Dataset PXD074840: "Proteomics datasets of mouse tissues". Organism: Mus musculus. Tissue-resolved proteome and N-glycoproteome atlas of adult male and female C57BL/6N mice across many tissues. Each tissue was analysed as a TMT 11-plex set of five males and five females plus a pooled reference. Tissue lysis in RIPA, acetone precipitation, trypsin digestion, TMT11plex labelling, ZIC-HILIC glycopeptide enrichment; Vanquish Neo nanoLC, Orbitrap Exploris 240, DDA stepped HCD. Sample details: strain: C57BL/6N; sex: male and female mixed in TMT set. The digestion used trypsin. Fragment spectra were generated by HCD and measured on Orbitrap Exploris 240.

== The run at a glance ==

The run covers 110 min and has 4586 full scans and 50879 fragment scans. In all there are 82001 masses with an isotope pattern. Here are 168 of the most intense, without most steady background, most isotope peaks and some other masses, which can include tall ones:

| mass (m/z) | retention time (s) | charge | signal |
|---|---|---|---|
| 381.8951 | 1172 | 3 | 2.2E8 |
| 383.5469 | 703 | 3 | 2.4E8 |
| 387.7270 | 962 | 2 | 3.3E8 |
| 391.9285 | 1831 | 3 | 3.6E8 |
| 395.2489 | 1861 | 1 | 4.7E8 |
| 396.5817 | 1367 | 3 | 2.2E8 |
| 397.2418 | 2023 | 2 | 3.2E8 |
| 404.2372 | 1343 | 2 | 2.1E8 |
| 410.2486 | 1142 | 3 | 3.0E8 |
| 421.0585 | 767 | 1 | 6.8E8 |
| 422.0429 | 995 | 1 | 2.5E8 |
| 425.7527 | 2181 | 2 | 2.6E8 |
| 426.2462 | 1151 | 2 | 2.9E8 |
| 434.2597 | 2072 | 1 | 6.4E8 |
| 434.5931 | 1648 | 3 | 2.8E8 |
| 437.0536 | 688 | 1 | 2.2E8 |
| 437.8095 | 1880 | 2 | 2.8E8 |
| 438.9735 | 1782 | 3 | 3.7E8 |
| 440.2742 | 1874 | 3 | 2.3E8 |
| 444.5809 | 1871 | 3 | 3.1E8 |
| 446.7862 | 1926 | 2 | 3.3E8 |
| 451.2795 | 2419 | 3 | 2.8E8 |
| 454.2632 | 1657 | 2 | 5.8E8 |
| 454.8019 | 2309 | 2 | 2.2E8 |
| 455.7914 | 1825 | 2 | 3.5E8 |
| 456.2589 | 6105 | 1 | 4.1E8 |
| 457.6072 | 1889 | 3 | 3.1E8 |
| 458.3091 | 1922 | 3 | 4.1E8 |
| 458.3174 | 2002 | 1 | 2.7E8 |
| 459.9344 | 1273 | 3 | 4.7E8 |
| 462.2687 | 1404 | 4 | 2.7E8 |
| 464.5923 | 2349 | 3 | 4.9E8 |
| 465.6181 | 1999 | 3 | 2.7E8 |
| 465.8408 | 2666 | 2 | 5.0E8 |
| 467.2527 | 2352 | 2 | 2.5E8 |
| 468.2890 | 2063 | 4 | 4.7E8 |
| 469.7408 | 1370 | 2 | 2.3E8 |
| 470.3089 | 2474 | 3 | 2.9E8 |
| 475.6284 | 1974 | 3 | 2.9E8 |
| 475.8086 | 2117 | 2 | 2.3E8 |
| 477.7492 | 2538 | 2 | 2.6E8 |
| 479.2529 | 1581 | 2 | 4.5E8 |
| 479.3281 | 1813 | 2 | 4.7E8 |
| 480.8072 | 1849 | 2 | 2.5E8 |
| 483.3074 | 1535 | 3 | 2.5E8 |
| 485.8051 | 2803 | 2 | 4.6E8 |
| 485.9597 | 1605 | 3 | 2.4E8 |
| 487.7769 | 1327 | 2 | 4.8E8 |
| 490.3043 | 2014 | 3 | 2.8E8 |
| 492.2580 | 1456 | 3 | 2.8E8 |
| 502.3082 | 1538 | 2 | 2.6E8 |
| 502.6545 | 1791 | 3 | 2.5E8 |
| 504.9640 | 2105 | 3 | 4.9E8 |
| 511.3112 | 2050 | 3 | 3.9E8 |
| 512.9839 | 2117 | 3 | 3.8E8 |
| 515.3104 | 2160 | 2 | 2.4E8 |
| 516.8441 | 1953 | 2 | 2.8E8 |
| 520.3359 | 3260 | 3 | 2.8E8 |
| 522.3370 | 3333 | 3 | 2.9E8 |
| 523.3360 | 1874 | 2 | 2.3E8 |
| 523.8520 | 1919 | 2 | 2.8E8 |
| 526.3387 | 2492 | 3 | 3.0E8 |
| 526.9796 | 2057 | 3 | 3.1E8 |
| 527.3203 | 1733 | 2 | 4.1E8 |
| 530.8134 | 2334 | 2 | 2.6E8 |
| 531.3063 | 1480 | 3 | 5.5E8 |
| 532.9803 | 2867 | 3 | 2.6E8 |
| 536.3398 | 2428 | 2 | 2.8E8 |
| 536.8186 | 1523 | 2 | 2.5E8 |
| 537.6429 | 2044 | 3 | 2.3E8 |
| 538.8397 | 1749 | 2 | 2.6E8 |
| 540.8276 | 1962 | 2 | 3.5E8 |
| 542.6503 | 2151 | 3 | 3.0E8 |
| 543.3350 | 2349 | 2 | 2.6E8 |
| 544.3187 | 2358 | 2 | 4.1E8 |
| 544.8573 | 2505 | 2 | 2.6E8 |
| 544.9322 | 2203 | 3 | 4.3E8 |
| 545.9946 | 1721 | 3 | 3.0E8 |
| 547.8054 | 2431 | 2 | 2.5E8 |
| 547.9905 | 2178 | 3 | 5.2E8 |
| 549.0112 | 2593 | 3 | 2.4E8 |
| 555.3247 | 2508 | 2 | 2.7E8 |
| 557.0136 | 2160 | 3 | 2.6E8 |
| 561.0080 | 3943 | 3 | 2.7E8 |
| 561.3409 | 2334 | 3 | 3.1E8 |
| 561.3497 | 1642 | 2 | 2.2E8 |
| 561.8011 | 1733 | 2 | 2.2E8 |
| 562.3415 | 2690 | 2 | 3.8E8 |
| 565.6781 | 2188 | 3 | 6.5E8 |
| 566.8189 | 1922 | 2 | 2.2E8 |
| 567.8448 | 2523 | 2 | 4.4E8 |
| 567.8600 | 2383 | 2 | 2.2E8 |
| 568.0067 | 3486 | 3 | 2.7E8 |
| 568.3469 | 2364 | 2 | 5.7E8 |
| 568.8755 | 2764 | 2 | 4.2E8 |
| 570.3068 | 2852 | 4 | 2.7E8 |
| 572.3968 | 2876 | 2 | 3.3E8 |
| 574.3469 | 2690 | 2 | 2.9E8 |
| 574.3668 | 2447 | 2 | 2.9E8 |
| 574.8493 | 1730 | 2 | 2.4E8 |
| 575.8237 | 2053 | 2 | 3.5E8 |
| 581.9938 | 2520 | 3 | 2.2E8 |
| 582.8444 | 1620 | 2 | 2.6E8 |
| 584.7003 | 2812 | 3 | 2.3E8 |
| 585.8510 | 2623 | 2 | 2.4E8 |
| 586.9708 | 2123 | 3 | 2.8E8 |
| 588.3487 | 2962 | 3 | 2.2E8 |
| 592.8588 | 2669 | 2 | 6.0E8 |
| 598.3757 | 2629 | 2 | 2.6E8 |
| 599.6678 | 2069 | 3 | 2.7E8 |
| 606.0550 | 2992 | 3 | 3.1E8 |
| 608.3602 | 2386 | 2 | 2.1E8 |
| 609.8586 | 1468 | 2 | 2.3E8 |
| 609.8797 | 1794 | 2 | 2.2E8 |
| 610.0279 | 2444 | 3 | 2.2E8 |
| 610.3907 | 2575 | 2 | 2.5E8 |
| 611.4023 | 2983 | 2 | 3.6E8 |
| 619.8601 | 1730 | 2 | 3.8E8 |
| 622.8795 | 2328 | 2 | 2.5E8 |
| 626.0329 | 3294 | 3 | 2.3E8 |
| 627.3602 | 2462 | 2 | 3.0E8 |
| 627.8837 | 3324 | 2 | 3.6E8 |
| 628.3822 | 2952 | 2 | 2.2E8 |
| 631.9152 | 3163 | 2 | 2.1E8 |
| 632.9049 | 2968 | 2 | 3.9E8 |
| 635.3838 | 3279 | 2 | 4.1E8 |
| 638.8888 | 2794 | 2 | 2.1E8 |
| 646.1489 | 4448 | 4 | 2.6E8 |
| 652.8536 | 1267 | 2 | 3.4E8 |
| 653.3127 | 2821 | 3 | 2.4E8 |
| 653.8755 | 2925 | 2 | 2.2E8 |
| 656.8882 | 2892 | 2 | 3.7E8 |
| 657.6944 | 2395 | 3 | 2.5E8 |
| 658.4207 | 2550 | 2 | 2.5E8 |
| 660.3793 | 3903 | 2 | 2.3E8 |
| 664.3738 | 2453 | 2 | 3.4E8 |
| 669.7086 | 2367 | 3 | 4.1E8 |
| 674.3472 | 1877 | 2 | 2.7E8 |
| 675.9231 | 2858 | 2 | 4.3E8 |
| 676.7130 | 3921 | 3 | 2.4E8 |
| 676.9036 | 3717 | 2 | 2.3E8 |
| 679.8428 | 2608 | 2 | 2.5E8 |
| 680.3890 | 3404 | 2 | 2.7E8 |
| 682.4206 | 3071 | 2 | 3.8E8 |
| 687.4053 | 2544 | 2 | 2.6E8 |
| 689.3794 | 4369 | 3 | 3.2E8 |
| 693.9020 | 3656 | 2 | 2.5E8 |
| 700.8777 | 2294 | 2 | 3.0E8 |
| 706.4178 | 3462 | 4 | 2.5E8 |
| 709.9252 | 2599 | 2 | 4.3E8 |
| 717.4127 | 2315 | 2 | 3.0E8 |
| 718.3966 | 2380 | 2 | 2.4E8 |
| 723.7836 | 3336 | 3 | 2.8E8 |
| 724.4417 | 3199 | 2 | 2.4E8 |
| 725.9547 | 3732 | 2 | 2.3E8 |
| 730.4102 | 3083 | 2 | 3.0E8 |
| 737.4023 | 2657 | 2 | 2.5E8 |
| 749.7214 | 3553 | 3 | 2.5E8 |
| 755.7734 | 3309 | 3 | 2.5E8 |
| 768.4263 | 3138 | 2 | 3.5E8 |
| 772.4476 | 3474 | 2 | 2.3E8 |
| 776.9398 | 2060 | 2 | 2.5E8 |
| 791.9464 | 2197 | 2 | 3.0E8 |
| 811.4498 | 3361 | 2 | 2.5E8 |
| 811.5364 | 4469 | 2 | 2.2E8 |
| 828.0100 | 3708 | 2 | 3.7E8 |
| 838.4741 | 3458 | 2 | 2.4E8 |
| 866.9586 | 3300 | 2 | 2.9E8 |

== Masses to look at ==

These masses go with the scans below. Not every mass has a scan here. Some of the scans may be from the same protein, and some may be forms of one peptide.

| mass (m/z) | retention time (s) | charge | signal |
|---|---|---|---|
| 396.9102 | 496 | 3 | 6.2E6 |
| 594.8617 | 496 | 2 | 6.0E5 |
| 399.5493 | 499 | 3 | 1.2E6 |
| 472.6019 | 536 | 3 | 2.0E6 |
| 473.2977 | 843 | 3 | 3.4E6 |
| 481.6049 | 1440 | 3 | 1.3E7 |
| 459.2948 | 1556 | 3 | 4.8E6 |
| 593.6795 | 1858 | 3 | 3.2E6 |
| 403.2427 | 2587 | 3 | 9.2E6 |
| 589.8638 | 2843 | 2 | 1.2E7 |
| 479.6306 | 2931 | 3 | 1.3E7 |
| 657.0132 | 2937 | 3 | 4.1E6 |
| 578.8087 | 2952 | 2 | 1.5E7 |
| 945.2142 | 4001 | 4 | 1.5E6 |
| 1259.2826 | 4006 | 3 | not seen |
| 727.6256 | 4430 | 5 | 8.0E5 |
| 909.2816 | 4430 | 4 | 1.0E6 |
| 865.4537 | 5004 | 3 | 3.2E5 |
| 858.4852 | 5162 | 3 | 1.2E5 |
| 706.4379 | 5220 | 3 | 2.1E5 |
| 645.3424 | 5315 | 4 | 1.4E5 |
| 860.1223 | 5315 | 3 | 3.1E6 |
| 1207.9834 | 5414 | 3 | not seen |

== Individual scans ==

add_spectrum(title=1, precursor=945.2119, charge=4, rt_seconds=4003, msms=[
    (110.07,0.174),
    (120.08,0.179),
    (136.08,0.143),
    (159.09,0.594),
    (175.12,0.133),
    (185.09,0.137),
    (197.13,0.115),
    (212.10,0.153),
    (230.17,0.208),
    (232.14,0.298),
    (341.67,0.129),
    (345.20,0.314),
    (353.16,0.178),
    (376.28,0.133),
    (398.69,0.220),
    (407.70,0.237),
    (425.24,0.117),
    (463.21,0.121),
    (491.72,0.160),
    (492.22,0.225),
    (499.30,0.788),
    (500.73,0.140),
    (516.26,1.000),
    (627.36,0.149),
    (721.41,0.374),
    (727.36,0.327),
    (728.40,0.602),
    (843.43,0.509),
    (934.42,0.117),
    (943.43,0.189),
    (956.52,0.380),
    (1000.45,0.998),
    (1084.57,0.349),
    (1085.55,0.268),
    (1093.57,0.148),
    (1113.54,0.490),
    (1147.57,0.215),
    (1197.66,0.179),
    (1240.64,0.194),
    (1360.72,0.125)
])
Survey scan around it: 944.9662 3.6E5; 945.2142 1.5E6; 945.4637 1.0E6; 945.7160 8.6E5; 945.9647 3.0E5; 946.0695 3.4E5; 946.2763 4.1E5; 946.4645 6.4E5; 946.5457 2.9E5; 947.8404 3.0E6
Shortlist:
- (tmt)-N(deam)GNPNSEGLPSWPVLDHDEQYLQLDTQPAVGR at M+1 90%
What each peak is:
* 110.07 = imm. H
* 136.08 = imm. Y
* 159.09 = imm. W
* 175.12 = y(1)
* 185.09 = int(PS)
* 197.13 = int(PV)
* 212.10 = int(NP)
* 230.17 = tag ion
* 232.14 = y(2)
* 345.20 = b(1)
* 425.24 = int(PVLD)
* 499.30 = y(5)
* 516.26 = b(3)
* 627.36 = y(6)
* 727.36 = b(5)
* 728.40 = y(7)
* 843.43 = y(8)
* 943.43 = b(7)
* 956.52 = y(9)
* 1000.45 = b(8)
* 1084.57 = y(10)
* 1085.55 = a(9)
* 1113.54 = b(9)
* 1147.57 = y(20)++
* 1197.66 = y(11)
* 1360.72 = y(12)

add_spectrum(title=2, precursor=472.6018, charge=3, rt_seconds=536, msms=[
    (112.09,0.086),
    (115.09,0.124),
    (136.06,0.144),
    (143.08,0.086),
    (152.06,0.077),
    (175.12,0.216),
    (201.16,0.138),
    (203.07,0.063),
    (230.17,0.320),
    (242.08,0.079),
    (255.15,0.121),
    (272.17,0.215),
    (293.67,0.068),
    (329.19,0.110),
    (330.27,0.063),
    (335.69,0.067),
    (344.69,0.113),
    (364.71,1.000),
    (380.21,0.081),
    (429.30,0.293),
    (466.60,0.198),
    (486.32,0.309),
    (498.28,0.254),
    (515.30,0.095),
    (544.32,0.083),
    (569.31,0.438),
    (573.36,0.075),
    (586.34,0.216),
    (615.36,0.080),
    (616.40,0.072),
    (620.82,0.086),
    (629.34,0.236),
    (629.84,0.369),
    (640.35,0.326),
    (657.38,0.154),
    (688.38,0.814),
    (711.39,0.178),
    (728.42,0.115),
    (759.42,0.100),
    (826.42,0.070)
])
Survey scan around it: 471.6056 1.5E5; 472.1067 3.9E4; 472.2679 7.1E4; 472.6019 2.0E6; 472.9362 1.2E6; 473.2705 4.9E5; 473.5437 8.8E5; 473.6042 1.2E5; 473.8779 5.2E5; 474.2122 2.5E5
Shortlist:
- (tmt)-KAGSDAAASRPR 98%
What each peak is:
* 112.09 = imm. R-NH3
* 115.09 = int(AA-CO)
* 143.08 = int(AA)
* 175.12 = y(1)
* 203.07 = int(SD)
* 230.17 = tag ion
* 255.15 = y(2)-NH3
* 272.17 = y(2)
* 293.67 = y(5)++
* 329.19 = y(6)++
* 330.27 = a(1)
* 335.69 = b(5)-H2O++
* 344.69 = b(5)++
* 364.71 = y(7)++
* 380.21 = b(6)++
* 429.30 = b(2)
* 466.60 = precursor-H2O+++
* 486.32 = b(3)
* 498.28 = y(4)-NH3
* 515.30 = y(4)
* 569.31 = y(5)-NH3
* 573.36 = b(4)
* 586.34 = y(5)
* 640.35 = y(6)-NH3
* 657.38 = y(6)
* 688.38 = b(5)
* 711.39 = y(7)-NH3
* 728.42 = y(7)
* 759.42 = b(6)
* 826.42 = y(8)-NH3

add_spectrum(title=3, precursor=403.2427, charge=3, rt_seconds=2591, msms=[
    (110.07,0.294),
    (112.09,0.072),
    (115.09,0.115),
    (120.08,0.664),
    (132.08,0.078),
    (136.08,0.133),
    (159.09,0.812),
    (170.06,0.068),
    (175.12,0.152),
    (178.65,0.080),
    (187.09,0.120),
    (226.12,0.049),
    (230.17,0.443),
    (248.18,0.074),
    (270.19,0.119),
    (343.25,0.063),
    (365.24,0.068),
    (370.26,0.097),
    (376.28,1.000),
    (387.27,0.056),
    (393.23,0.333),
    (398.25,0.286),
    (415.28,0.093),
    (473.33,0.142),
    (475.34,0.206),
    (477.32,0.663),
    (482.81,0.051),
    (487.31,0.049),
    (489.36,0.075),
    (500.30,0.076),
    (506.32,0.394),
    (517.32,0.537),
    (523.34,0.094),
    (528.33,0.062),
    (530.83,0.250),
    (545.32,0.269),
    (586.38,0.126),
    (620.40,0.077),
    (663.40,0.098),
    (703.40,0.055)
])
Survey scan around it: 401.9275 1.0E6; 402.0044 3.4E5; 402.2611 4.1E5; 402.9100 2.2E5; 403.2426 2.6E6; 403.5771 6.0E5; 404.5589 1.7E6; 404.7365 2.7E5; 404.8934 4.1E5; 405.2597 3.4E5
Shortlist:
- RLQFWTK(tmt) 98%
What each peak is:
* 112.09 = imm. R-NH3
* 120.08 = imm. F
* 159.09 = imm. W
* 230.17 = tag ion
* 270.19 = b(2)
* 370.26 = a(3)
* 376.28 = y(1)
* 398.25 = b(3)
* 477.32 = y(2)
* 517.32 = a(4)
* 545.32 = b(4)
* 663.40 = y(3)

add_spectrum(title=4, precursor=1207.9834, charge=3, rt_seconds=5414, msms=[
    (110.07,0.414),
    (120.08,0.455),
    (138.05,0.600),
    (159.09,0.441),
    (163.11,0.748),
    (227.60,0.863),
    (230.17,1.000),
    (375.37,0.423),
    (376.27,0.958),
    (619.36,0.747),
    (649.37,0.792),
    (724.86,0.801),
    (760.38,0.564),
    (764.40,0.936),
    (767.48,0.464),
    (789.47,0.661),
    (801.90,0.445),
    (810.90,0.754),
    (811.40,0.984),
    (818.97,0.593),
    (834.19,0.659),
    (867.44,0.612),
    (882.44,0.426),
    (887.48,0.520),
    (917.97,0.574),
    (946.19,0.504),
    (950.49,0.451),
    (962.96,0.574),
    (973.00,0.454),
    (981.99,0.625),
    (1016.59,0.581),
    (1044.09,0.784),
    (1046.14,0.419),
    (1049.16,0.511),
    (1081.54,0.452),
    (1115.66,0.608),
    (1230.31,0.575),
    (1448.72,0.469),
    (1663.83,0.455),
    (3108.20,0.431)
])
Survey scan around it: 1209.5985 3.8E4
Shortlist:
- (tmt)-K(tmt)MQDQDEDATLTQLATAWVNLAVGGEK(tmt) at M+2 90%
What each peak is:
* 159.09 = imm. W
* 230.17 = tag ion
* 376.27 = y(1)
* 619.36 = y(4)
* 724.86 = b(8)++
* 760.38 = b(9)++
* 789.47 = y(6)
* 801.90 = b(10)-H2O++
* 810.90 = b(10)++
* 811.40 = b(10)++ iso1
* 867.44 = b(11)++
* 917.97 = b(12)++
* 973.00 = b(13)-H2O++
* 981.99 = b(13)++
* 1016.59 = y(8)
* 1115.66 = y(9)
* 1448.72 = b(8)

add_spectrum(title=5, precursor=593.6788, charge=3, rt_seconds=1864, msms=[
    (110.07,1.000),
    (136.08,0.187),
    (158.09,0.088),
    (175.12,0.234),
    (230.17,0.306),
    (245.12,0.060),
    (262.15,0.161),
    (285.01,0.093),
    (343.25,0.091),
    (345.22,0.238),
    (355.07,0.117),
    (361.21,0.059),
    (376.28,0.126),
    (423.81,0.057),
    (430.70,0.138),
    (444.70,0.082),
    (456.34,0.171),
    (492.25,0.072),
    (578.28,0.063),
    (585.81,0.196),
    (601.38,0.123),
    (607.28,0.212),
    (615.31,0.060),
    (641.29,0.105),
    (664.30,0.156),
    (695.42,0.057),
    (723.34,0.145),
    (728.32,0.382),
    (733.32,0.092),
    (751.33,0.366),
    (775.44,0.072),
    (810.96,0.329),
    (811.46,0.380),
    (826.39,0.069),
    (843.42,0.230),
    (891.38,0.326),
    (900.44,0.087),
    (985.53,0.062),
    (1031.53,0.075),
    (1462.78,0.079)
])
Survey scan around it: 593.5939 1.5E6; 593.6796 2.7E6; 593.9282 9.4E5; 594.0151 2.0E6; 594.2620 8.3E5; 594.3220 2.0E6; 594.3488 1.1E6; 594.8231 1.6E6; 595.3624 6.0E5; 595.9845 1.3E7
Shortlist:
- (tmt)-C(cam)STPEEIK(tmt)K(tmt) 90%
What each peak is:
* 230.17 = tag ion
* 376.28 = y(1)
* 423.81 = y(3)++
* 578.28 = b(3)
* 601.38 = y(6)++
* 695.42 = y(8)++

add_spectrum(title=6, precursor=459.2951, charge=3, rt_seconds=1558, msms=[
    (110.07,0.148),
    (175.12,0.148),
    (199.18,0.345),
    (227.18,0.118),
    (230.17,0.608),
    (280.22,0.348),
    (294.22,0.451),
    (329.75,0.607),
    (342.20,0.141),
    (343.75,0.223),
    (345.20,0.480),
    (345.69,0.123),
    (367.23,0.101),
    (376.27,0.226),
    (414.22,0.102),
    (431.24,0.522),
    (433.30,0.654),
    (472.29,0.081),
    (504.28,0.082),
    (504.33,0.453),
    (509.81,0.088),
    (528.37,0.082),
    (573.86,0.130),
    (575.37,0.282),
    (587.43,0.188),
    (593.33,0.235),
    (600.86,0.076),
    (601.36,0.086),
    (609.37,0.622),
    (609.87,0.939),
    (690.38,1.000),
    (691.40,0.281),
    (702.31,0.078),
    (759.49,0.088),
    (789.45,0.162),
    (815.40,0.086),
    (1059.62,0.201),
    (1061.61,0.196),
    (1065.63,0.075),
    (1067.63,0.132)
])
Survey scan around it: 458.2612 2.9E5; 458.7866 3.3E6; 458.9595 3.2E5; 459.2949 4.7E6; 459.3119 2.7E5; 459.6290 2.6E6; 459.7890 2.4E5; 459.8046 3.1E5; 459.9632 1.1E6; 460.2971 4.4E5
Shortlist:
- (tmt)-K(tmt)VLHQHR 75%
- other 25%
What each peak is:
* 110.07 = imm. H
* 175.12 = y(1)
* 230.17 = tag ion
* 294.22 = b(1)++
* 343.75 = b(2)++
* 345.69 = y(5)++
* 587.43 = b(1)
* 690.38 = y(5)
* 789.45 = y(6)

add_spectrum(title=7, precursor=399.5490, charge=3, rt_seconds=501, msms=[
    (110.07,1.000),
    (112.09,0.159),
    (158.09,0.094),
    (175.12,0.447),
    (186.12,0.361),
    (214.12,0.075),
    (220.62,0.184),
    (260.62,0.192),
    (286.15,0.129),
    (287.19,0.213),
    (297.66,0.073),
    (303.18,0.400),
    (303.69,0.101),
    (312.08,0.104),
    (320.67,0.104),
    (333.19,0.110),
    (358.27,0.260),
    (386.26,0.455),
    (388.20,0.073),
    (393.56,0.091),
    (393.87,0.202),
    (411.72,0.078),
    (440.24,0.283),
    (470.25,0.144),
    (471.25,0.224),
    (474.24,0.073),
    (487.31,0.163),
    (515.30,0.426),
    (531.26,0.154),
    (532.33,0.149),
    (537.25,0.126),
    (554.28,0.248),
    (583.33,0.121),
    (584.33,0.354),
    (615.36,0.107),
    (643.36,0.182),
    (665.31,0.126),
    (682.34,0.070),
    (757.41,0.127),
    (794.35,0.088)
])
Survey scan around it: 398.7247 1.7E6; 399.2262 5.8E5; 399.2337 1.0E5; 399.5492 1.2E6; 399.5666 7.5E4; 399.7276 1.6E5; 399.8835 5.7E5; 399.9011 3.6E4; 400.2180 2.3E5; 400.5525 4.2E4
Shortlist:
- (tmt)-GVEQNHQR 99%
What each peak is:
* 110.07 = imm. H
* 112.09 = imm. R-NH3
* 158.09 = y(1)-NH3
* 175.12 = y(1)
* 220.62 = y(3)++
* 286.15 = y(2)-NH3
* 287.19 = b(1)
* 303.18 = y(2)
* 358.27 = a(2)
* 386.26 = b(2)
* 393.87 = precursor-NH3+++
* 440.24 = y(3)
* 487.31 = a(3)
* 515.30 = b(3)
* 537.25 = y(4)-NH3
* 554.28 = y(4)
* 615.36 = a(4)
* 643.36 = b(4)
* 665.31 = y(5)-NH3
* 682.34 = y(5)
* 757.41 = b(5)
* 794.35 = y(6)-NH3

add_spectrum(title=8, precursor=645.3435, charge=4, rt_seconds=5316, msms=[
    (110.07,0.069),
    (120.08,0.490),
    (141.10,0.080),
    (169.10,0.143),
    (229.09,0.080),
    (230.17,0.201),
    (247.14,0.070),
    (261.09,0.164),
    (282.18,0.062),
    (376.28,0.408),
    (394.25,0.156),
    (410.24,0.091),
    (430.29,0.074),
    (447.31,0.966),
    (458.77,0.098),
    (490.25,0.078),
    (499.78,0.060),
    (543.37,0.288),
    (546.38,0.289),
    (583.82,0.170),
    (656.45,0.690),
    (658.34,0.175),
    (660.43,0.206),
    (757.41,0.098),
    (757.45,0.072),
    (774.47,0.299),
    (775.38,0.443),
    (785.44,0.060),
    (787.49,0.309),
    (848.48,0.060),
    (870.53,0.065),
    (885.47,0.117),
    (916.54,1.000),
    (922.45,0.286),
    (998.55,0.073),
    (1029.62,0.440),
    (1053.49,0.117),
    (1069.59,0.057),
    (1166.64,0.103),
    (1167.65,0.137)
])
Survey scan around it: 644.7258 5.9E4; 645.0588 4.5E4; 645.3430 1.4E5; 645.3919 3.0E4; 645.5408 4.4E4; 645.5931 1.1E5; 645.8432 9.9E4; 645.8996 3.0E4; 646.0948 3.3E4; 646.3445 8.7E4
Shortlist:
- (tmt)-EMLGDFMFVIPALQVAHFQR 99%
What each peak is:
* 110.07 = imm. H
* 120.08 = imm. F
* 230.17 = tag ion
* 282.18 = int(IPA)
* 410.24 = int(PALQ)
* 490.25 = b(2)
* 499.78 = y(8)++
* 583.82 = y(10)++
* 658.34 = y(5)
* 757.41 = y(6)
* 775.38 = b(5)
* 885.47 = y(7)
* 922.45 = b(6)
* 998.55 = y(8)
* 1053.49 = b(7)
* 1069.59 = y(9)
* 1166.64 = y(10)
* 1167.65 = y(10) iso1

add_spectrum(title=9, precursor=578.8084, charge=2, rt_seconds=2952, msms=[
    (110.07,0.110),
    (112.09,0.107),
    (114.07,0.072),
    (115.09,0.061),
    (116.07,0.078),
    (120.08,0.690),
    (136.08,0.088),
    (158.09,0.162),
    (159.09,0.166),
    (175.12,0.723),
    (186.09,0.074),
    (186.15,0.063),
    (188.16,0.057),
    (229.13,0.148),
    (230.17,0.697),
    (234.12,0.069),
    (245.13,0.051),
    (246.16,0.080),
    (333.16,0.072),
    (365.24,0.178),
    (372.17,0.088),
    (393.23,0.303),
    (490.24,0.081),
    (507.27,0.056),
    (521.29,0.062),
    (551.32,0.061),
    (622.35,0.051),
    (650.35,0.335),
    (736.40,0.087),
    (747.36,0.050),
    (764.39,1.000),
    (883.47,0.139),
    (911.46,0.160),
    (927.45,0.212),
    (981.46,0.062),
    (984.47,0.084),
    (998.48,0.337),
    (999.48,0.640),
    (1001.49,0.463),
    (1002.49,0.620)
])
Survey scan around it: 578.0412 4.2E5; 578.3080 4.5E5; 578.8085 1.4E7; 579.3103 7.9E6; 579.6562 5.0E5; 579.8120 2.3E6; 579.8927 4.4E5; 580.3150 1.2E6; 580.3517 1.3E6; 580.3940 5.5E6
Shortlist:
- (tmt)-YWANFAR 98%
What each peak is:
* 112.09 = imm. R-NH3
* 120.08 = imm. F
* 136.08 = imm. Y
* 158.09 = y(1)-NH3
* 159.09 = imm. W
* 175.12 = y(1)
* 186.09 = int(AN)
* 229.13 = y(2)-NH3
* 230.17 = tag ion
* 246.16 = y(2)
* 333.16 = int(ANF)
* 365.24 = a(1)
* 372.17 = int(WAN)
* 393.23 = b(1)
* 490.24 = y(4)-NH3
* 507.27 = y(4)
* 551.32 = a(2)
* 622.35 = a(3)
* 650.35 = b(3)
* 736.40 = a(4)
* 764.39 = b(4)
* 883.47 = a(5)
* 911.46 = b(5)

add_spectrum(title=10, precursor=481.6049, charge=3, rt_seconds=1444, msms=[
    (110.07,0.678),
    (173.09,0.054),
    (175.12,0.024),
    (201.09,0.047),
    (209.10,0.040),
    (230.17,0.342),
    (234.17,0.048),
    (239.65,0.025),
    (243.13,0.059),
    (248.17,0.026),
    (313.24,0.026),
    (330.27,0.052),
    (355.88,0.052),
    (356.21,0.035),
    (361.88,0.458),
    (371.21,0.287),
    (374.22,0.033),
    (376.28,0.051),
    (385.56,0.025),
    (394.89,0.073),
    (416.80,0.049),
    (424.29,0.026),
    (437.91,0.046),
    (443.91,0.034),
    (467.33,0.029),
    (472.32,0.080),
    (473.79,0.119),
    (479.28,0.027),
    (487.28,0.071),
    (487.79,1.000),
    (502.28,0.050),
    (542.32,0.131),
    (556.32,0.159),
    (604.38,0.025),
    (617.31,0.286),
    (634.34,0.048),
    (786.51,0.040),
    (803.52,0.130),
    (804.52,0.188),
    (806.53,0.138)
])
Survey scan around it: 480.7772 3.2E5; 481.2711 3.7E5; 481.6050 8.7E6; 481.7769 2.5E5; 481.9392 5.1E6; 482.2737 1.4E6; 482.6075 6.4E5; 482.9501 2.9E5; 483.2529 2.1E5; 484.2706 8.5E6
Shortlist:
- (tmt)-GSQDK(tmt)HAEL 99%
What each peak is:
* 110.07 = imm. H
* 173.09 = int(AE-CO)
* 201.09 = int(AE)
* 209.10 = int(HA)
* 230.17 = tag ion
* 243.13 = y(2)-H2O
* 374.22 = b(2)
* 479.28 = b(5)-NH3++
* 487.79 = b(5)++
* 502.28 = b(3)
* 556.32 = b(6)++
* 617.31 = b(4)

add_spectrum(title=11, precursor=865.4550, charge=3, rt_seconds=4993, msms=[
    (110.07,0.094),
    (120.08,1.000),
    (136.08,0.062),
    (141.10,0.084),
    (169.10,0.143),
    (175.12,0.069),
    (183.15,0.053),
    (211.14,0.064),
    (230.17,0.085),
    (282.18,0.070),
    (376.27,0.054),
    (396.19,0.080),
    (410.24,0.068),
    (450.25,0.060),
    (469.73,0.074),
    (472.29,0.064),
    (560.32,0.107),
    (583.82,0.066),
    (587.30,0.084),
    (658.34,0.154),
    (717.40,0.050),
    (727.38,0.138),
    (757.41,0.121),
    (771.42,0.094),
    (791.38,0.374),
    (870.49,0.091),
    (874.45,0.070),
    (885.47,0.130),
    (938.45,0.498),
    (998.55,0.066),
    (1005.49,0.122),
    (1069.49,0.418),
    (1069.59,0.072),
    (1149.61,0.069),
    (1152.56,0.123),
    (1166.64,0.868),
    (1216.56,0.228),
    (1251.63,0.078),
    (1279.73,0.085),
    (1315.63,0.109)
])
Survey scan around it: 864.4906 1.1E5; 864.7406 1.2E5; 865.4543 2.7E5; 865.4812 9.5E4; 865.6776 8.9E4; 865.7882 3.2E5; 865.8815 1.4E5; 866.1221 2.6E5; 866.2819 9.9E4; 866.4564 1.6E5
Against scan 8, the neutral mass is about 16.00 Da heavier. The peaks in common include that scan's y(5), y(6), y(7), y(8), y(9), y(10) and y(10)++. Shifted by that mass: scan 8's b(5) to 791.38, b(6) to 938.45, b(7) to 1069.49.
Shortlist:
- (tmt)-EM(ox)LGDFMFVIPALQVAHFQR 99%
What each peak is:
* 110.07 = imm. H
* 120.08 = imm. F
* 141.10 = int(PA-CO)
* 169.10 = int(PA)
* 175.12 = y(1)
* 183.15 = int(IP-CO)
* 211.14 = int(IP)
* 230.17 = tag ion
* 282.18 = int(IPA)
* 410.24 = int(PALQ)
* 450.25 = y(3)
* 583.82 = y(10)++
* 587.30 = y(4)
* 658.34 = y(5)
* 727.38 = b(5)-CH4SO
* 757.41 = y(6)
* 791.38 = b(5)
* 874.45 = b(6)-CH4SO
* 885.47 = y(7)
* 938.45 = b(6)
* 998.55 = y(8)
* 1005.49 = b(7)-CH4SO
* 1069.49 = b(7)
* 1069.59 = y(9)
* 1149.61 = y(10)-NH3
* 1152.56 = b(8)-CH4SO
* 1166.64 = y(10)
* 1216.56 = b(8)
* 1251.63 = b(9)-CH4SO
* 1279.73 = y(11)
* 1315.63 = b(9)

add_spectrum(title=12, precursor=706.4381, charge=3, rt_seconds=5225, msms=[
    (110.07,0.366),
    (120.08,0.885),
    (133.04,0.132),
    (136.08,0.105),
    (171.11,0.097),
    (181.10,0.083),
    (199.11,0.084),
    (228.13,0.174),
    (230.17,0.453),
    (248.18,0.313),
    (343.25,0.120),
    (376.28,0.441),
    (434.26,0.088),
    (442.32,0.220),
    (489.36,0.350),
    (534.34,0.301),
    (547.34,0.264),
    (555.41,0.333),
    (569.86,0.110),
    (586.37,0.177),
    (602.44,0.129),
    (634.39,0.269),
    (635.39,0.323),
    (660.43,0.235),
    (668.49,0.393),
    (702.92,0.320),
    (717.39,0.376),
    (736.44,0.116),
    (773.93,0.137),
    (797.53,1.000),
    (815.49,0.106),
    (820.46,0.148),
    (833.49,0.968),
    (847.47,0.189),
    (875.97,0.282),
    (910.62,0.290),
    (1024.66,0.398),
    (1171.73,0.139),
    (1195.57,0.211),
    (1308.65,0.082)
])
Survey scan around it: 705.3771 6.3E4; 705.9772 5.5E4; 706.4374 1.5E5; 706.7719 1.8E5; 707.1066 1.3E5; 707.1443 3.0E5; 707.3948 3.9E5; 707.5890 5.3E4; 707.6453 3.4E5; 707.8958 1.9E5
Shortlist:
- (tmt)-LVLLELNFLPTTGTK(tmt) 99%
What each peak is:
* 120.08 = imm. F
* 171.11 = int(PT-CO)
* 181.10 = int(PT-H2O)
* 199.11 = int(PT)
* 228.13 = int(LN)
* 230.17 = tag ion
* 343.25 = b(1)
* 376.28 = y(1)
* 442.32 = b(2)
* 534.34 = y(3)
* 555.41 = b(3)
* 635.39 = y(4)
* 668.49 = b(4)
* 736.44 = y(5)
* 797.53 = b(5)
* 815.49 = y(6)-H2O
* 833.49 = y(6)
* 910.62 = b(6)
* 1024.66 = b(7)
* 1171.73 = b(8)

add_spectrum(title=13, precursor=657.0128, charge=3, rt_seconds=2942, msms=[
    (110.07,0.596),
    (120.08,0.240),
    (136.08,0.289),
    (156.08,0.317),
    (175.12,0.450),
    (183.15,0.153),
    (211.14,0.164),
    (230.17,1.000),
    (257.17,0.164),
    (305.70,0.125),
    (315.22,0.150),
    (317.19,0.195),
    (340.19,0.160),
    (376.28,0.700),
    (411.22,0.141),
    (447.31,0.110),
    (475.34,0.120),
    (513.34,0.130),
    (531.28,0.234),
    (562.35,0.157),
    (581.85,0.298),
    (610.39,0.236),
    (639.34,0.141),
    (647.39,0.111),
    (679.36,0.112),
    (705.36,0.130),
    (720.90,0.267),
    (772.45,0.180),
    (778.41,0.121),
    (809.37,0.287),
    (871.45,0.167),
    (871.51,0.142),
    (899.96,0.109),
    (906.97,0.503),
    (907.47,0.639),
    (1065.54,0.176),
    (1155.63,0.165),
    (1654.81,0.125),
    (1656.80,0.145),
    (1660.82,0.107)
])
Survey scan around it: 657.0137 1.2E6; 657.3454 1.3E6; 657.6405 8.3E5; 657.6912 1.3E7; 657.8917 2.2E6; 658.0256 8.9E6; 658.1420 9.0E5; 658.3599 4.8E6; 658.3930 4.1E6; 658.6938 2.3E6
Shortlist:
- (tmt)-SQFSLTN(deam)GMYPHK(tmt) 60%
- other 40%
What each peak is:
* 110.07 = imm. H
* 120.08 = imm. F
* 136.08 = imm. Y
* 230.17 = tag ion
* 257.17 = y(2)++
* 305.70 = y(3)++
* 376.28 = y(1)
* 513.34 = y(2)
* 610.39 = y(3)
* 679.36 = b(4)
* 1065.54 = b(8)

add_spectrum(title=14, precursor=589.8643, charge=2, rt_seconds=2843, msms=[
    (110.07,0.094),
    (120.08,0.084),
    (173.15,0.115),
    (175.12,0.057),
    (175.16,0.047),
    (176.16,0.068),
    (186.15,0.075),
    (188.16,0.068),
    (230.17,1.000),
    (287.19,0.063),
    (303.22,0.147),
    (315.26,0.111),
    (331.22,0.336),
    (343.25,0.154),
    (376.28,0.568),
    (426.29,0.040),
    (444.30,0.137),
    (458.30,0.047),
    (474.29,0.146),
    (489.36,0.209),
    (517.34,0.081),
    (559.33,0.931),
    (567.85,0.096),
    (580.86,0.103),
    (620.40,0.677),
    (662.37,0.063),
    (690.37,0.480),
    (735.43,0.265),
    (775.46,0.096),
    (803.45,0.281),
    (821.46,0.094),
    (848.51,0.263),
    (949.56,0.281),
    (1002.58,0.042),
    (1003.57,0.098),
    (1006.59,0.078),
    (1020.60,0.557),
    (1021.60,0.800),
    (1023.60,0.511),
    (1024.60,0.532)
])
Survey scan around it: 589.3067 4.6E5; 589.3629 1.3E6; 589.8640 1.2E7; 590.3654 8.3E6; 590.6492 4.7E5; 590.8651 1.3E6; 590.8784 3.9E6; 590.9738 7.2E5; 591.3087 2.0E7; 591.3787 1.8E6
Shortlist:
- (tmt)-ITYQIRR 60%
- other 40%
What each peak is:
* 175.12 = y(1)
* 230.17 = tag ion
* 315.26 = a(1)
* 331.22 = y(2)
* 343.25 = b(1)
* 426.29 = b(2)-H2O
* 444.30 = b(2)
* 580.86 = precursor-H2O++
* 735.43 = b(4)
* 848.51 = b(5)

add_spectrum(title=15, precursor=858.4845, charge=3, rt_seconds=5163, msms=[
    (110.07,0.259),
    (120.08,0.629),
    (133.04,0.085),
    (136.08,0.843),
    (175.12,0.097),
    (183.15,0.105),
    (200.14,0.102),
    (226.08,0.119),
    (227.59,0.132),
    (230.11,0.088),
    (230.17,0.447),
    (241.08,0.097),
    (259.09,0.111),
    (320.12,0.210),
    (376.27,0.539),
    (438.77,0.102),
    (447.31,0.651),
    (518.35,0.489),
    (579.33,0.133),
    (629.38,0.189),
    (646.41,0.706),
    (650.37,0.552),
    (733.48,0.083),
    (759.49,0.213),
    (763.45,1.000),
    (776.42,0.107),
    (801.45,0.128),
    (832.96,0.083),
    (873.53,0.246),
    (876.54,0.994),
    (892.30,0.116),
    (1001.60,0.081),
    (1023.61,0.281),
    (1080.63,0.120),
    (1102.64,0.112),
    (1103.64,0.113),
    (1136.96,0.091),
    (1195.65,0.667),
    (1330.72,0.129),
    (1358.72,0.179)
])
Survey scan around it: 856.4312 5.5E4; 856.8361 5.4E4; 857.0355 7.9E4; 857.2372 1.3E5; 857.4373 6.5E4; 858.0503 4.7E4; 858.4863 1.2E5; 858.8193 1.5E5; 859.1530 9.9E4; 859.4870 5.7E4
Shortlist:
- (tmt)-VSYALLFGDYLTQNIQAAK(tmt) 99%
What each peak is:
* 120.08 = imm. F
* 136.08 = imm. Y
* 230.11 = int(TQ)
* 230.17 = tag ion
* 320.12 = int(FGD)
* 376.27 = y(1)
* 447.31 = y(2)
* 518.35 = y(3)
* 579.33 = b(3)
* 629.38 = y(4)-NH3
* 646.41 = y(4)
* 650.37 = b(4)
* 759.49 = y(5)
* 763.45 = b(5)
* 873.53 = y(6)
* 876.54 = b(6)
* 1001.60 = y(7)
* 1023.61 = b(7)
* 1080.63 = b(8)
* 1102.64 = y(8)
* 1103.64 = y(8) iso1
* 1195.65 = b(9)
* 1330.72 = a(10)
* 1358.72 = b(10)

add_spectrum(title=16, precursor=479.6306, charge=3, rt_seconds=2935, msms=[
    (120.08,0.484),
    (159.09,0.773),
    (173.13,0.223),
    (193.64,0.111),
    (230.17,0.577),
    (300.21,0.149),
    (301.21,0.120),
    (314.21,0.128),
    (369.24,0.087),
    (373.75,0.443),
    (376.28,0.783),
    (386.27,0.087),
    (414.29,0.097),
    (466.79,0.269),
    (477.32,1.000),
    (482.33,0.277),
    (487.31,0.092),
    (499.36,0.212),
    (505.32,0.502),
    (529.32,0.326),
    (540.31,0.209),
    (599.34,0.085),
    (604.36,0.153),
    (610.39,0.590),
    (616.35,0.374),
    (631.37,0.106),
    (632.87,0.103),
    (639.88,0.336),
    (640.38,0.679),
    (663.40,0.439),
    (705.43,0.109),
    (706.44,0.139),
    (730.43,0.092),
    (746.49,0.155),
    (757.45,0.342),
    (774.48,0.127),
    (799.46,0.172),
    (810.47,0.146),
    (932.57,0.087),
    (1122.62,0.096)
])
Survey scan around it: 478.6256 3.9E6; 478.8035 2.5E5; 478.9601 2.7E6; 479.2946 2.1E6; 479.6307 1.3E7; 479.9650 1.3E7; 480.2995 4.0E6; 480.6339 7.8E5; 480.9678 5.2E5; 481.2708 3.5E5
Against scan 3, this peptide measures about 229.16 Da heavier. The peaks in common include scan 3's y(1), y(2) and y(3). Shifted by that mass: scan 3's b(2) to 499.36, b(4) to 774.48.
Shortlist:
- (tmt)-RLQFWTK(tmt) 99%
What each peak is:
* 120.08 = imm. F
* 159.09 = imm. W
* 193.64 = b(1)++
* 230.17 = tag ion
* 314.21 = b(3)++
* 376.28 = y(1)
* 386.27 = b(1)
* 477.32 = y(2)
* 482.33 = b(2)-NH3
* 499.36 = b(2)
* 610.39 = b(3)-NH3
* 663.40 = y(3)
* 746.49 = a(4)
* 757.45 = b(4)-NH3
* 774.48 = b(4)
* 810.47 = y(4)

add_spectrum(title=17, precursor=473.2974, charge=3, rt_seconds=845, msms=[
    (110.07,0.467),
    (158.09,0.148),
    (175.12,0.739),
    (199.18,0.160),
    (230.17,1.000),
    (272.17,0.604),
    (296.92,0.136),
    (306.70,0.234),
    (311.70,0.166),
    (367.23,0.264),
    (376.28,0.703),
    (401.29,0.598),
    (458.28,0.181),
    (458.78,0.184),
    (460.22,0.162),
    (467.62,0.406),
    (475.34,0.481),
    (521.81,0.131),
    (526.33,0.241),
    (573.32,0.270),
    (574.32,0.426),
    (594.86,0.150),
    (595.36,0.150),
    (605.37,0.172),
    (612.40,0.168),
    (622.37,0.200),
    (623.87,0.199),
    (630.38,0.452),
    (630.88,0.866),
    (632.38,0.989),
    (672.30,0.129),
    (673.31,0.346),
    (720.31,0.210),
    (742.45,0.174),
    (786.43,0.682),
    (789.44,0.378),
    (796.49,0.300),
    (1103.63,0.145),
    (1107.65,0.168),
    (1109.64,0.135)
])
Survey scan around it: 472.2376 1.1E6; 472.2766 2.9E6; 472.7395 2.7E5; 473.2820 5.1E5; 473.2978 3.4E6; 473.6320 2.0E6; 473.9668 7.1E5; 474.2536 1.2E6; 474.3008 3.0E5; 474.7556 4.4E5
Shortlist:
- (tmt)-HVRPSHVK(tmt) 99%
What each peak is:
* 110.07 = imm. H
* 230.17 = tag ion
* 306.70 = y(3)++
* 311.70 = b(3)++
* 367.23 = b(1)
* 376.28 = y(1)
* 467.62 = precursor-NH3+++
* 475.34 = y(2)
* 521.81 = b(7)++
* 526.33 = y(7)++
* 605.37 = b(3)-NH3
* 612.40 = y(3)
* 796.49 = y(5)

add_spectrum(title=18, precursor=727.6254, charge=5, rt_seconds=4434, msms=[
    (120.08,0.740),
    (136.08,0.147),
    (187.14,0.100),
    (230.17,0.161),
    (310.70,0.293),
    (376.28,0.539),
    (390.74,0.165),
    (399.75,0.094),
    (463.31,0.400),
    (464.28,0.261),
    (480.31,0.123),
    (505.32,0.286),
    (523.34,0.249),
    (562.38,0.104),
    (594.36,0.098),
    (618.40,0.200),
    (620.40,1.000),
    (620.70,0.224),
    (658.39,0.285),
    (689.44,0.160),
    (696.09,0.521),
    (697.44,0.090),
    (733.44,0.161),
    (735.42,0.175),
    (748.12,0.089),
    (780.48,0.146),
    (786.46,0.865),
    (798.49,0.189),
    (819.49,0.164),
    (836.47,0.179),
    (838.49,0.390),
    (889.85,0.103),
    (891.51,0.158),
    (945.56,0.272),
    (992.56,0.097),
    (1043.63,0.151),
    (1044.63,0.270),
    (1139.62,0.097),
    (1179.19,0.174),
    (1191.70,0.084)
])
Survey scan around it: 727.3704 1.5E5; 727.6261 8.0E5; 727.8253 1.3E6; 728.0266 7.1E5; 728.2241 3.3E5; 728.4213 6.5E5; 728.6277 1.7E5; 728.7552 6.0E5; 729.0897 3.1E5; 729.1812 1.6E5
Shortlist:
- (tmt)-K(tmt)C(cam)IVVEEGK(tmt)EILVGDVGATITDPFK(tmt) 99%
What each peak is:
* 120.08 = imm. F
* 230.17 = tag ion
* 310.70 = y(3)++
* 376.28 = y(1)
* 480.31 = b(4)++
* 523.34 = y(2)
* 594.36 = b(6)++
* 620.40 = y(3)
* 620.70 = b(10)+++
* 658.39 = b(11)+++
* 696.09 = b(12)+++
* 735.42 = y(4)
* 748.12 = b(14)+++
* 786.46 = b(15)+++
* 819.49 = b(16)+++
* 836.47 = y(5)
* 838.49 = b(17)+++
* 1043.63 = b(12)++
* 1179.19 = b(15)++
Another precursor seems to contribute: (tmt)-SIGPLTFVFTGTGNVSK(tmt) (3+, m/z 728.42): y(2) 463.31, y(3) 562.38, b(5) 697.44, y(5) 733.44, b(6) 798.49, y(7) 891.51, b(7) 945.56, y(8) 992.56, b(8) 1044.63, y(9) 1139.62, b(9) 1191.70

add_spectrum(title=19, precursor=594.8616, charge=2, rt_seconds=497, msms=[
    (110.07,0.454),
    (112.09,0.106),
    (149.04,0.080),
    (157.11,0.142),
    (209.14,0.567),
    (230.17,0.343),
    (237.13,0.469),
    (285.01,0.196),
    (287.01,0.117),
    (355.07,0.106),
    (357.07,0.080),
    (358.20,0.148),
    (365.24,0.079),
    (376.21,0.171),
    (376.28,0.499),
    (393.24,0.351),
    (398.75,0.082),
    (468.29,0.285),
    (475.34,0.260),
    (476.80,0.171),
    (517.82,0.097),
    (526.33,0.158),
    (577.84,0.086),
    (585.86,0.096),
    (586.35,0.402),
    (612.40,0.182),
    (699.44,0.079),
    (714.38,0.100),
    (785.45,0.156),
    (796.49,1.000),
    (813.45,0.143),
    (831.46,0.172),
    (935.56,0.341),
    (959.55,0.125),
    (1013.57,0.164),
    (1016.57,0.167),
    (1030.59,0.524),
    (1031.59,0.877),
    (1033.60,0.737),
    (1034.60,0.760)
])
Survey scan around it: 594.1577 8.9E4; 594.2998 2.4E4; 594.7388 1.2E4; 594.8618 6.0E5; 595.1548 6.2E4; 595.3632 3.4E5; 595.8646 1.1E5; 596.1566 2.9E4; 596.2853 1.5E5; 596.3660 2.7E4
Compared with scan 17, the neutral mass is about 229.16 Da lighter. Shared peaks include that scan's y(1), y(2), y(3), y(5) and y(7)++.
Shortlist:
- HVRPSHVK(tmt) 99%
What each peak is:
* 110.07 = imm. H
* 112.09 = imm. R-NH3
* 209.14 = a(2)
* 230.17 = tag ion
* 237.13 = b(2)
* 365.24 = a(3)
* 376.21 = b(3)-NH3
* 376.28 = y(1)
* 393.24 = b(3)
* 398.75 = y(5)++
* 468.29 = y(6)-NH3++
* 475.34 = y(2)
* 476.80 = y(6)++
* 517.82 = y(7)-NH3++
* 526.33 = y(7)++
* 585.86 = precursor-H2O++
* 586.35 = precursor-NH3++
* 612.40 = y(3)
* 699.44 = y(4)
* 714.38 = b(6)
* 785.45 = a(7)
* 796.49 = y(5)
* 813.45 = b(7)
* 935.56 = y(6)-NH3

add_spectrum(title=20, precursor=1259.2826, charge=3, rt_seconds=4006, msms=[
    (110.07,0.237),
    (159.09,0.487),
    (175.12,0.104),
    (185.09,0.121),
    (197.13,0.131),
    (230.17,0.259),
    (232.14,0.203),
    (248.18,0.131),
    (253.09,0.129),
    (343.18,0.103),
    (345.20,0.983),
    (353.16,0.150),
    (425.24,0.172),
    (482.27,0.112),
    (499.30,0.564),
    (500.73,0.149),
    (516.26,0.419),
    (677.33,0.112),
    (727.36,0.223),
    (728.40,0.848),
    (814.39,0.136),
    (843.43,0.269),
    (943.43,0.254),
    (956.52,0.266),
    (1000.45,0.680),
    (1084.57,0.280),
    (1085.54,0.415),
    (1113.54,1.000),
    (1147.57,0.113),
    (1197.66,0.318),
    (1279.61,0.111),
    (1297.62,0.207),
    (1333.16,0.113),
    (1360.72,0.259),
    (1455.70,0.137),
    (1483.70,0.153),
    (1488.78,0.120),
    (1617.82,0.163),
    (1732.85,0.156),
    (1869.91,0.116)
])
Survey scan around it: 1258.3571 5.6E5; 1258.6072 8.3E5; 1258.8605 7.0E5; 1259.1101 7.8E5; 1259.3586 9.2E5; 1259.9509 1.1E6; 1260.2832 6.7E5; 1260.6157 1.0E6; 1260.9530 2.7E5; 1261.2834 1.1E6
Shortlist:
- (tmt)-NGNPNSEGLPSWPVLDHDEQYLQLDTQPAVGR 90%
What each peak is:
* 110.07 = imm. H
* 159.09 = imm. W
* 175.12 = y(1)
* 185.09 = int(PS)
* 197.13 = int(PV)
* 230.17 = tag ion
* 232.14 = y(2)
* 253.09 = int(DH)
* 425.24 = int(PVLD)
* 482.27 = y(5)-NH3
* 499.30 = y(5)
* 677.33 = int(PVLDHD)
* 728.40 = y(7)
* 843.43 = y(8)
* 956.52 = y(9)
* 1084.57 = y(10)
* 1147.57 = y(20)++
* 1197.66 = y(11)
* 1279.61 = b(11)-NH3
* 1360.72 = y(12)
* 1488.78 = y(13)
* 1617.82 = y(14)
* 1732.85 = y(15)
* 1869.91 = y(16)

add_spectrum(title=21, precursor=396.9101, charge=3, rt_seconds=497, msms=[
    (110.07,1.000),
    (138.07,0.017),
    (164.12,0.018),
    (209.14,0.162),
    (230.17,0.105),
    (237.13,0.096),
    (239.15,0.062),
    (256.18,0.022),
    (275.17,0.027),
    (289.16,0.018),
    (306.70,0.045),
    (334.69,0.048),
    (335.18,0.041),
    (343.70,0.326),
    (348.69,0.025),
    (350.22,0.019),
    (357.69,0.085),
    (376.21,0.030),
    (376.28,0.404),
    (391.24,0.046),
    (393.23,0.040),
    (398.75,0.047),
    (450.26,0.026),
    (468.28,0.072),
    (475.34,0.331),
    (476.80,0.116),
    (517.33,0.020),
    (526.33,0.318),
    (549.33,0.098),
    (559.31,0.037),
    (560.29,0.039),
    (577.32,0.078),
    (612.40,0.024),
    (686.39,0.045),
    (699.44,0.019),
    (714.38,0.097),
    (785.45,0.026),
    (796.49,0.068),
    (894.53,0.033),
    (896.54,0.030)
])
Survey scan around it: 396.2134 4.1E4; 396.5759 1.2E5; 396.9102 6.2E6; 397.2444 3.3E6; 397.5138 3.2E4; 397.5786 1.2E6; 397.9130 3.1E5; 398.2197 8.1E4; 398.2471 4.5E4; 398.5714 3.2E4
Same neutral mass as scan 19, in a different charge state and at about the same time. Shared peaks include scan 19's y(1), y(2), y(3), y(4), y(5), y(5)++, y(6)++ and y(7)++.
Shortlist:
- HVRPSHVK(tmt) 99%
What each peak is:
* 110.07 = imm. H
* 209.14 = a(2)
* 230.17 = tag ion
* 237.13 = b(2)
* 256.18 = int(VR)
* 289.16 = b(5)++
* 306.70 = y(3)++
* 348.69 = b(6)-H2O++
* 350.22 = y(4)++
* 357.69 = b(6)++
* 376.21 = b(3)-NH3
* 376.28 = y(1)
* 391.24 = precursor-NH3+++
* 393.23 = b(3)
* 398.75 = y(5)++
* 468.28 = y(6)-NH3++
* 475.34 = y(2)
* 476.80 = y(6)++
* 517.33 = y(7)-H2O++
* 526.33 = y(7)++
* 549.33 = a(5)
* 559.31 = b(5)-H2O
* 560.29 = b(5)-NH3
* 577.32 = b(5)
* 612.40 = y(3)
* 686.39 = a(6)
* 699.44 = y(4)
* 714.38 = b(6)
* 796.49 = y(5)

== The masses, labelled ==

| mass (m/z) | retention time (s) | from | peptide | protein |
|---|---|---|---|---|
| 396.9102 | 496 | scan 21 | HVRPSHVK(tmt) | Ces2a |
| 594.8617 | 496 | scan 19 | HVRPSHVK(tmt) | Ces2a |
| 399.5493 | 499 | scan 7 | (tmt)-GVEQNHQR | Sel1l |
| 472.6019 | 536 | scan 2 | (tmt)-KAGSDAAASRPR | Rpl6 |
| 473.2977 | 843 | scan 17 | (tmt)-HVRPSHVK(tmt) | Ces2a |
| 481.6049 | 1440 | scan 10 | (tmt)-GSQDK(tmt)HAEL | Ces2a |
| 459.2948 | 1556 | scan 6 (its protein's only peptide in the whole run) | (tmt)-K(tmt)VLHQHR (uncertain) | Cep120, if the peptide is right (rests on one peptide) |
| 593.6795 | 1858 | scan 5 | (tmt)-C(cam)STPEEIK(tmt)K(tmt) | Dstn |
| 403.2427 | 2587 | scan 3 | RLQFWTK(tmt) | Ces2a (or a close relative) |
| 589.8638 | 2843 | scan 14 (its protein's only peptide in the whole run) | (tmt)-ITYQIRR (uncertain) | Cdhr3, if the peptide is right (rests on one peptide) |
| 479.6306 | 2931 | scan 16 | (tmt)-RLQFWTK(tmt) | Ces2a (or a close relative) |
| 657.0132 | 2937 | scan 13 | (tmt)-SQFSLTN(deam)GMYPHK(tmt) (uncertain) | Rpl6, if the peptide is right |
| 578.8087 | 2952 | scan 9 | (tmt)-YWANFAR | Ces2a (or a close relative) |
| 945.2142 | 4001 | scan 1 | (tmt)-N(deam)GNPNSEGLPSWPVLDHDEQYLQLDTQPAVGR at M+1 | Ces2a |
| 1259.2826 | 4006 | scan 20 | (tmt)-NGNPNSEGLPSWPVLDHDEQYLQLDTQPAVGR | Ces2a |
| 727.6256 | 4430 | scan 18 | (tmt)-K(tmt)C(cam)IVVEEGK(tmt)EILVGDVGATITDPFK(tmt) | Dstn |
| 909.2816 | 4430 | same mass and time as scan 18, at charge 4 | (tmt)-K(tmt)C(cam)IVVEEGK(tmt)EILVGDVGATITDPFK(tmt) | Dstn |
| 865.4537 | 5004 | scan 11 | (tmt)-EM(ox)LGDFMFVIPALQVAHFQR | Ces2a |
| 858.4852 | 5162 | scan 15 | (tmt)-VSYALLFGDYLTQNIQAAK(tmt) | Sel1l |
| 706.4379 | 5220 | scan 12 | (tmt)-LVLLELNFLPTTGTK(tmt) | Psmd8 |
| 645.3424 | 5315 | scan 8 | (tmt)-EMLGDFMFVIPALQVAHFQR | Ces2a |
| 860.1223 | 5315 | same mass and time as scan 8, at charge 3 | (tmt)-EMLGDFMFVIPALQVAHFQR | Ces2a |
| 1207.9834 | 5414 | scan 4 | (tmt)-K(tmt)MQDQDEDATLTQLATAWVNLAVGGEK(tmt) at M+2 | Cope |

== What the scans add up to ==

- Scans 1, 3, 8, 9, 10, 11, 16, 17, 19, 20 and 21: 6 peptides of Pyrethroid hydrolase Ces2a (Ces2a, Q8QZR3). These scans cover residues 408-427, 446-453, 489-527, 533-539 and 550-558 of its 558 residues. 2 of the peptides could also come from a close relative.
- Scans 5 and 18: 2 peptides of Destrin (Dstn, Q9R0P5). These scans cover residues 23-31 and 45-69 of its 165 residues.
- Scans 7 and 15: 2 peptides of Protein sel-1 homolog 1 (Sel1l, Q9Z2G6). These scans cover residues 221-239 and 385-392 of its 790 residues.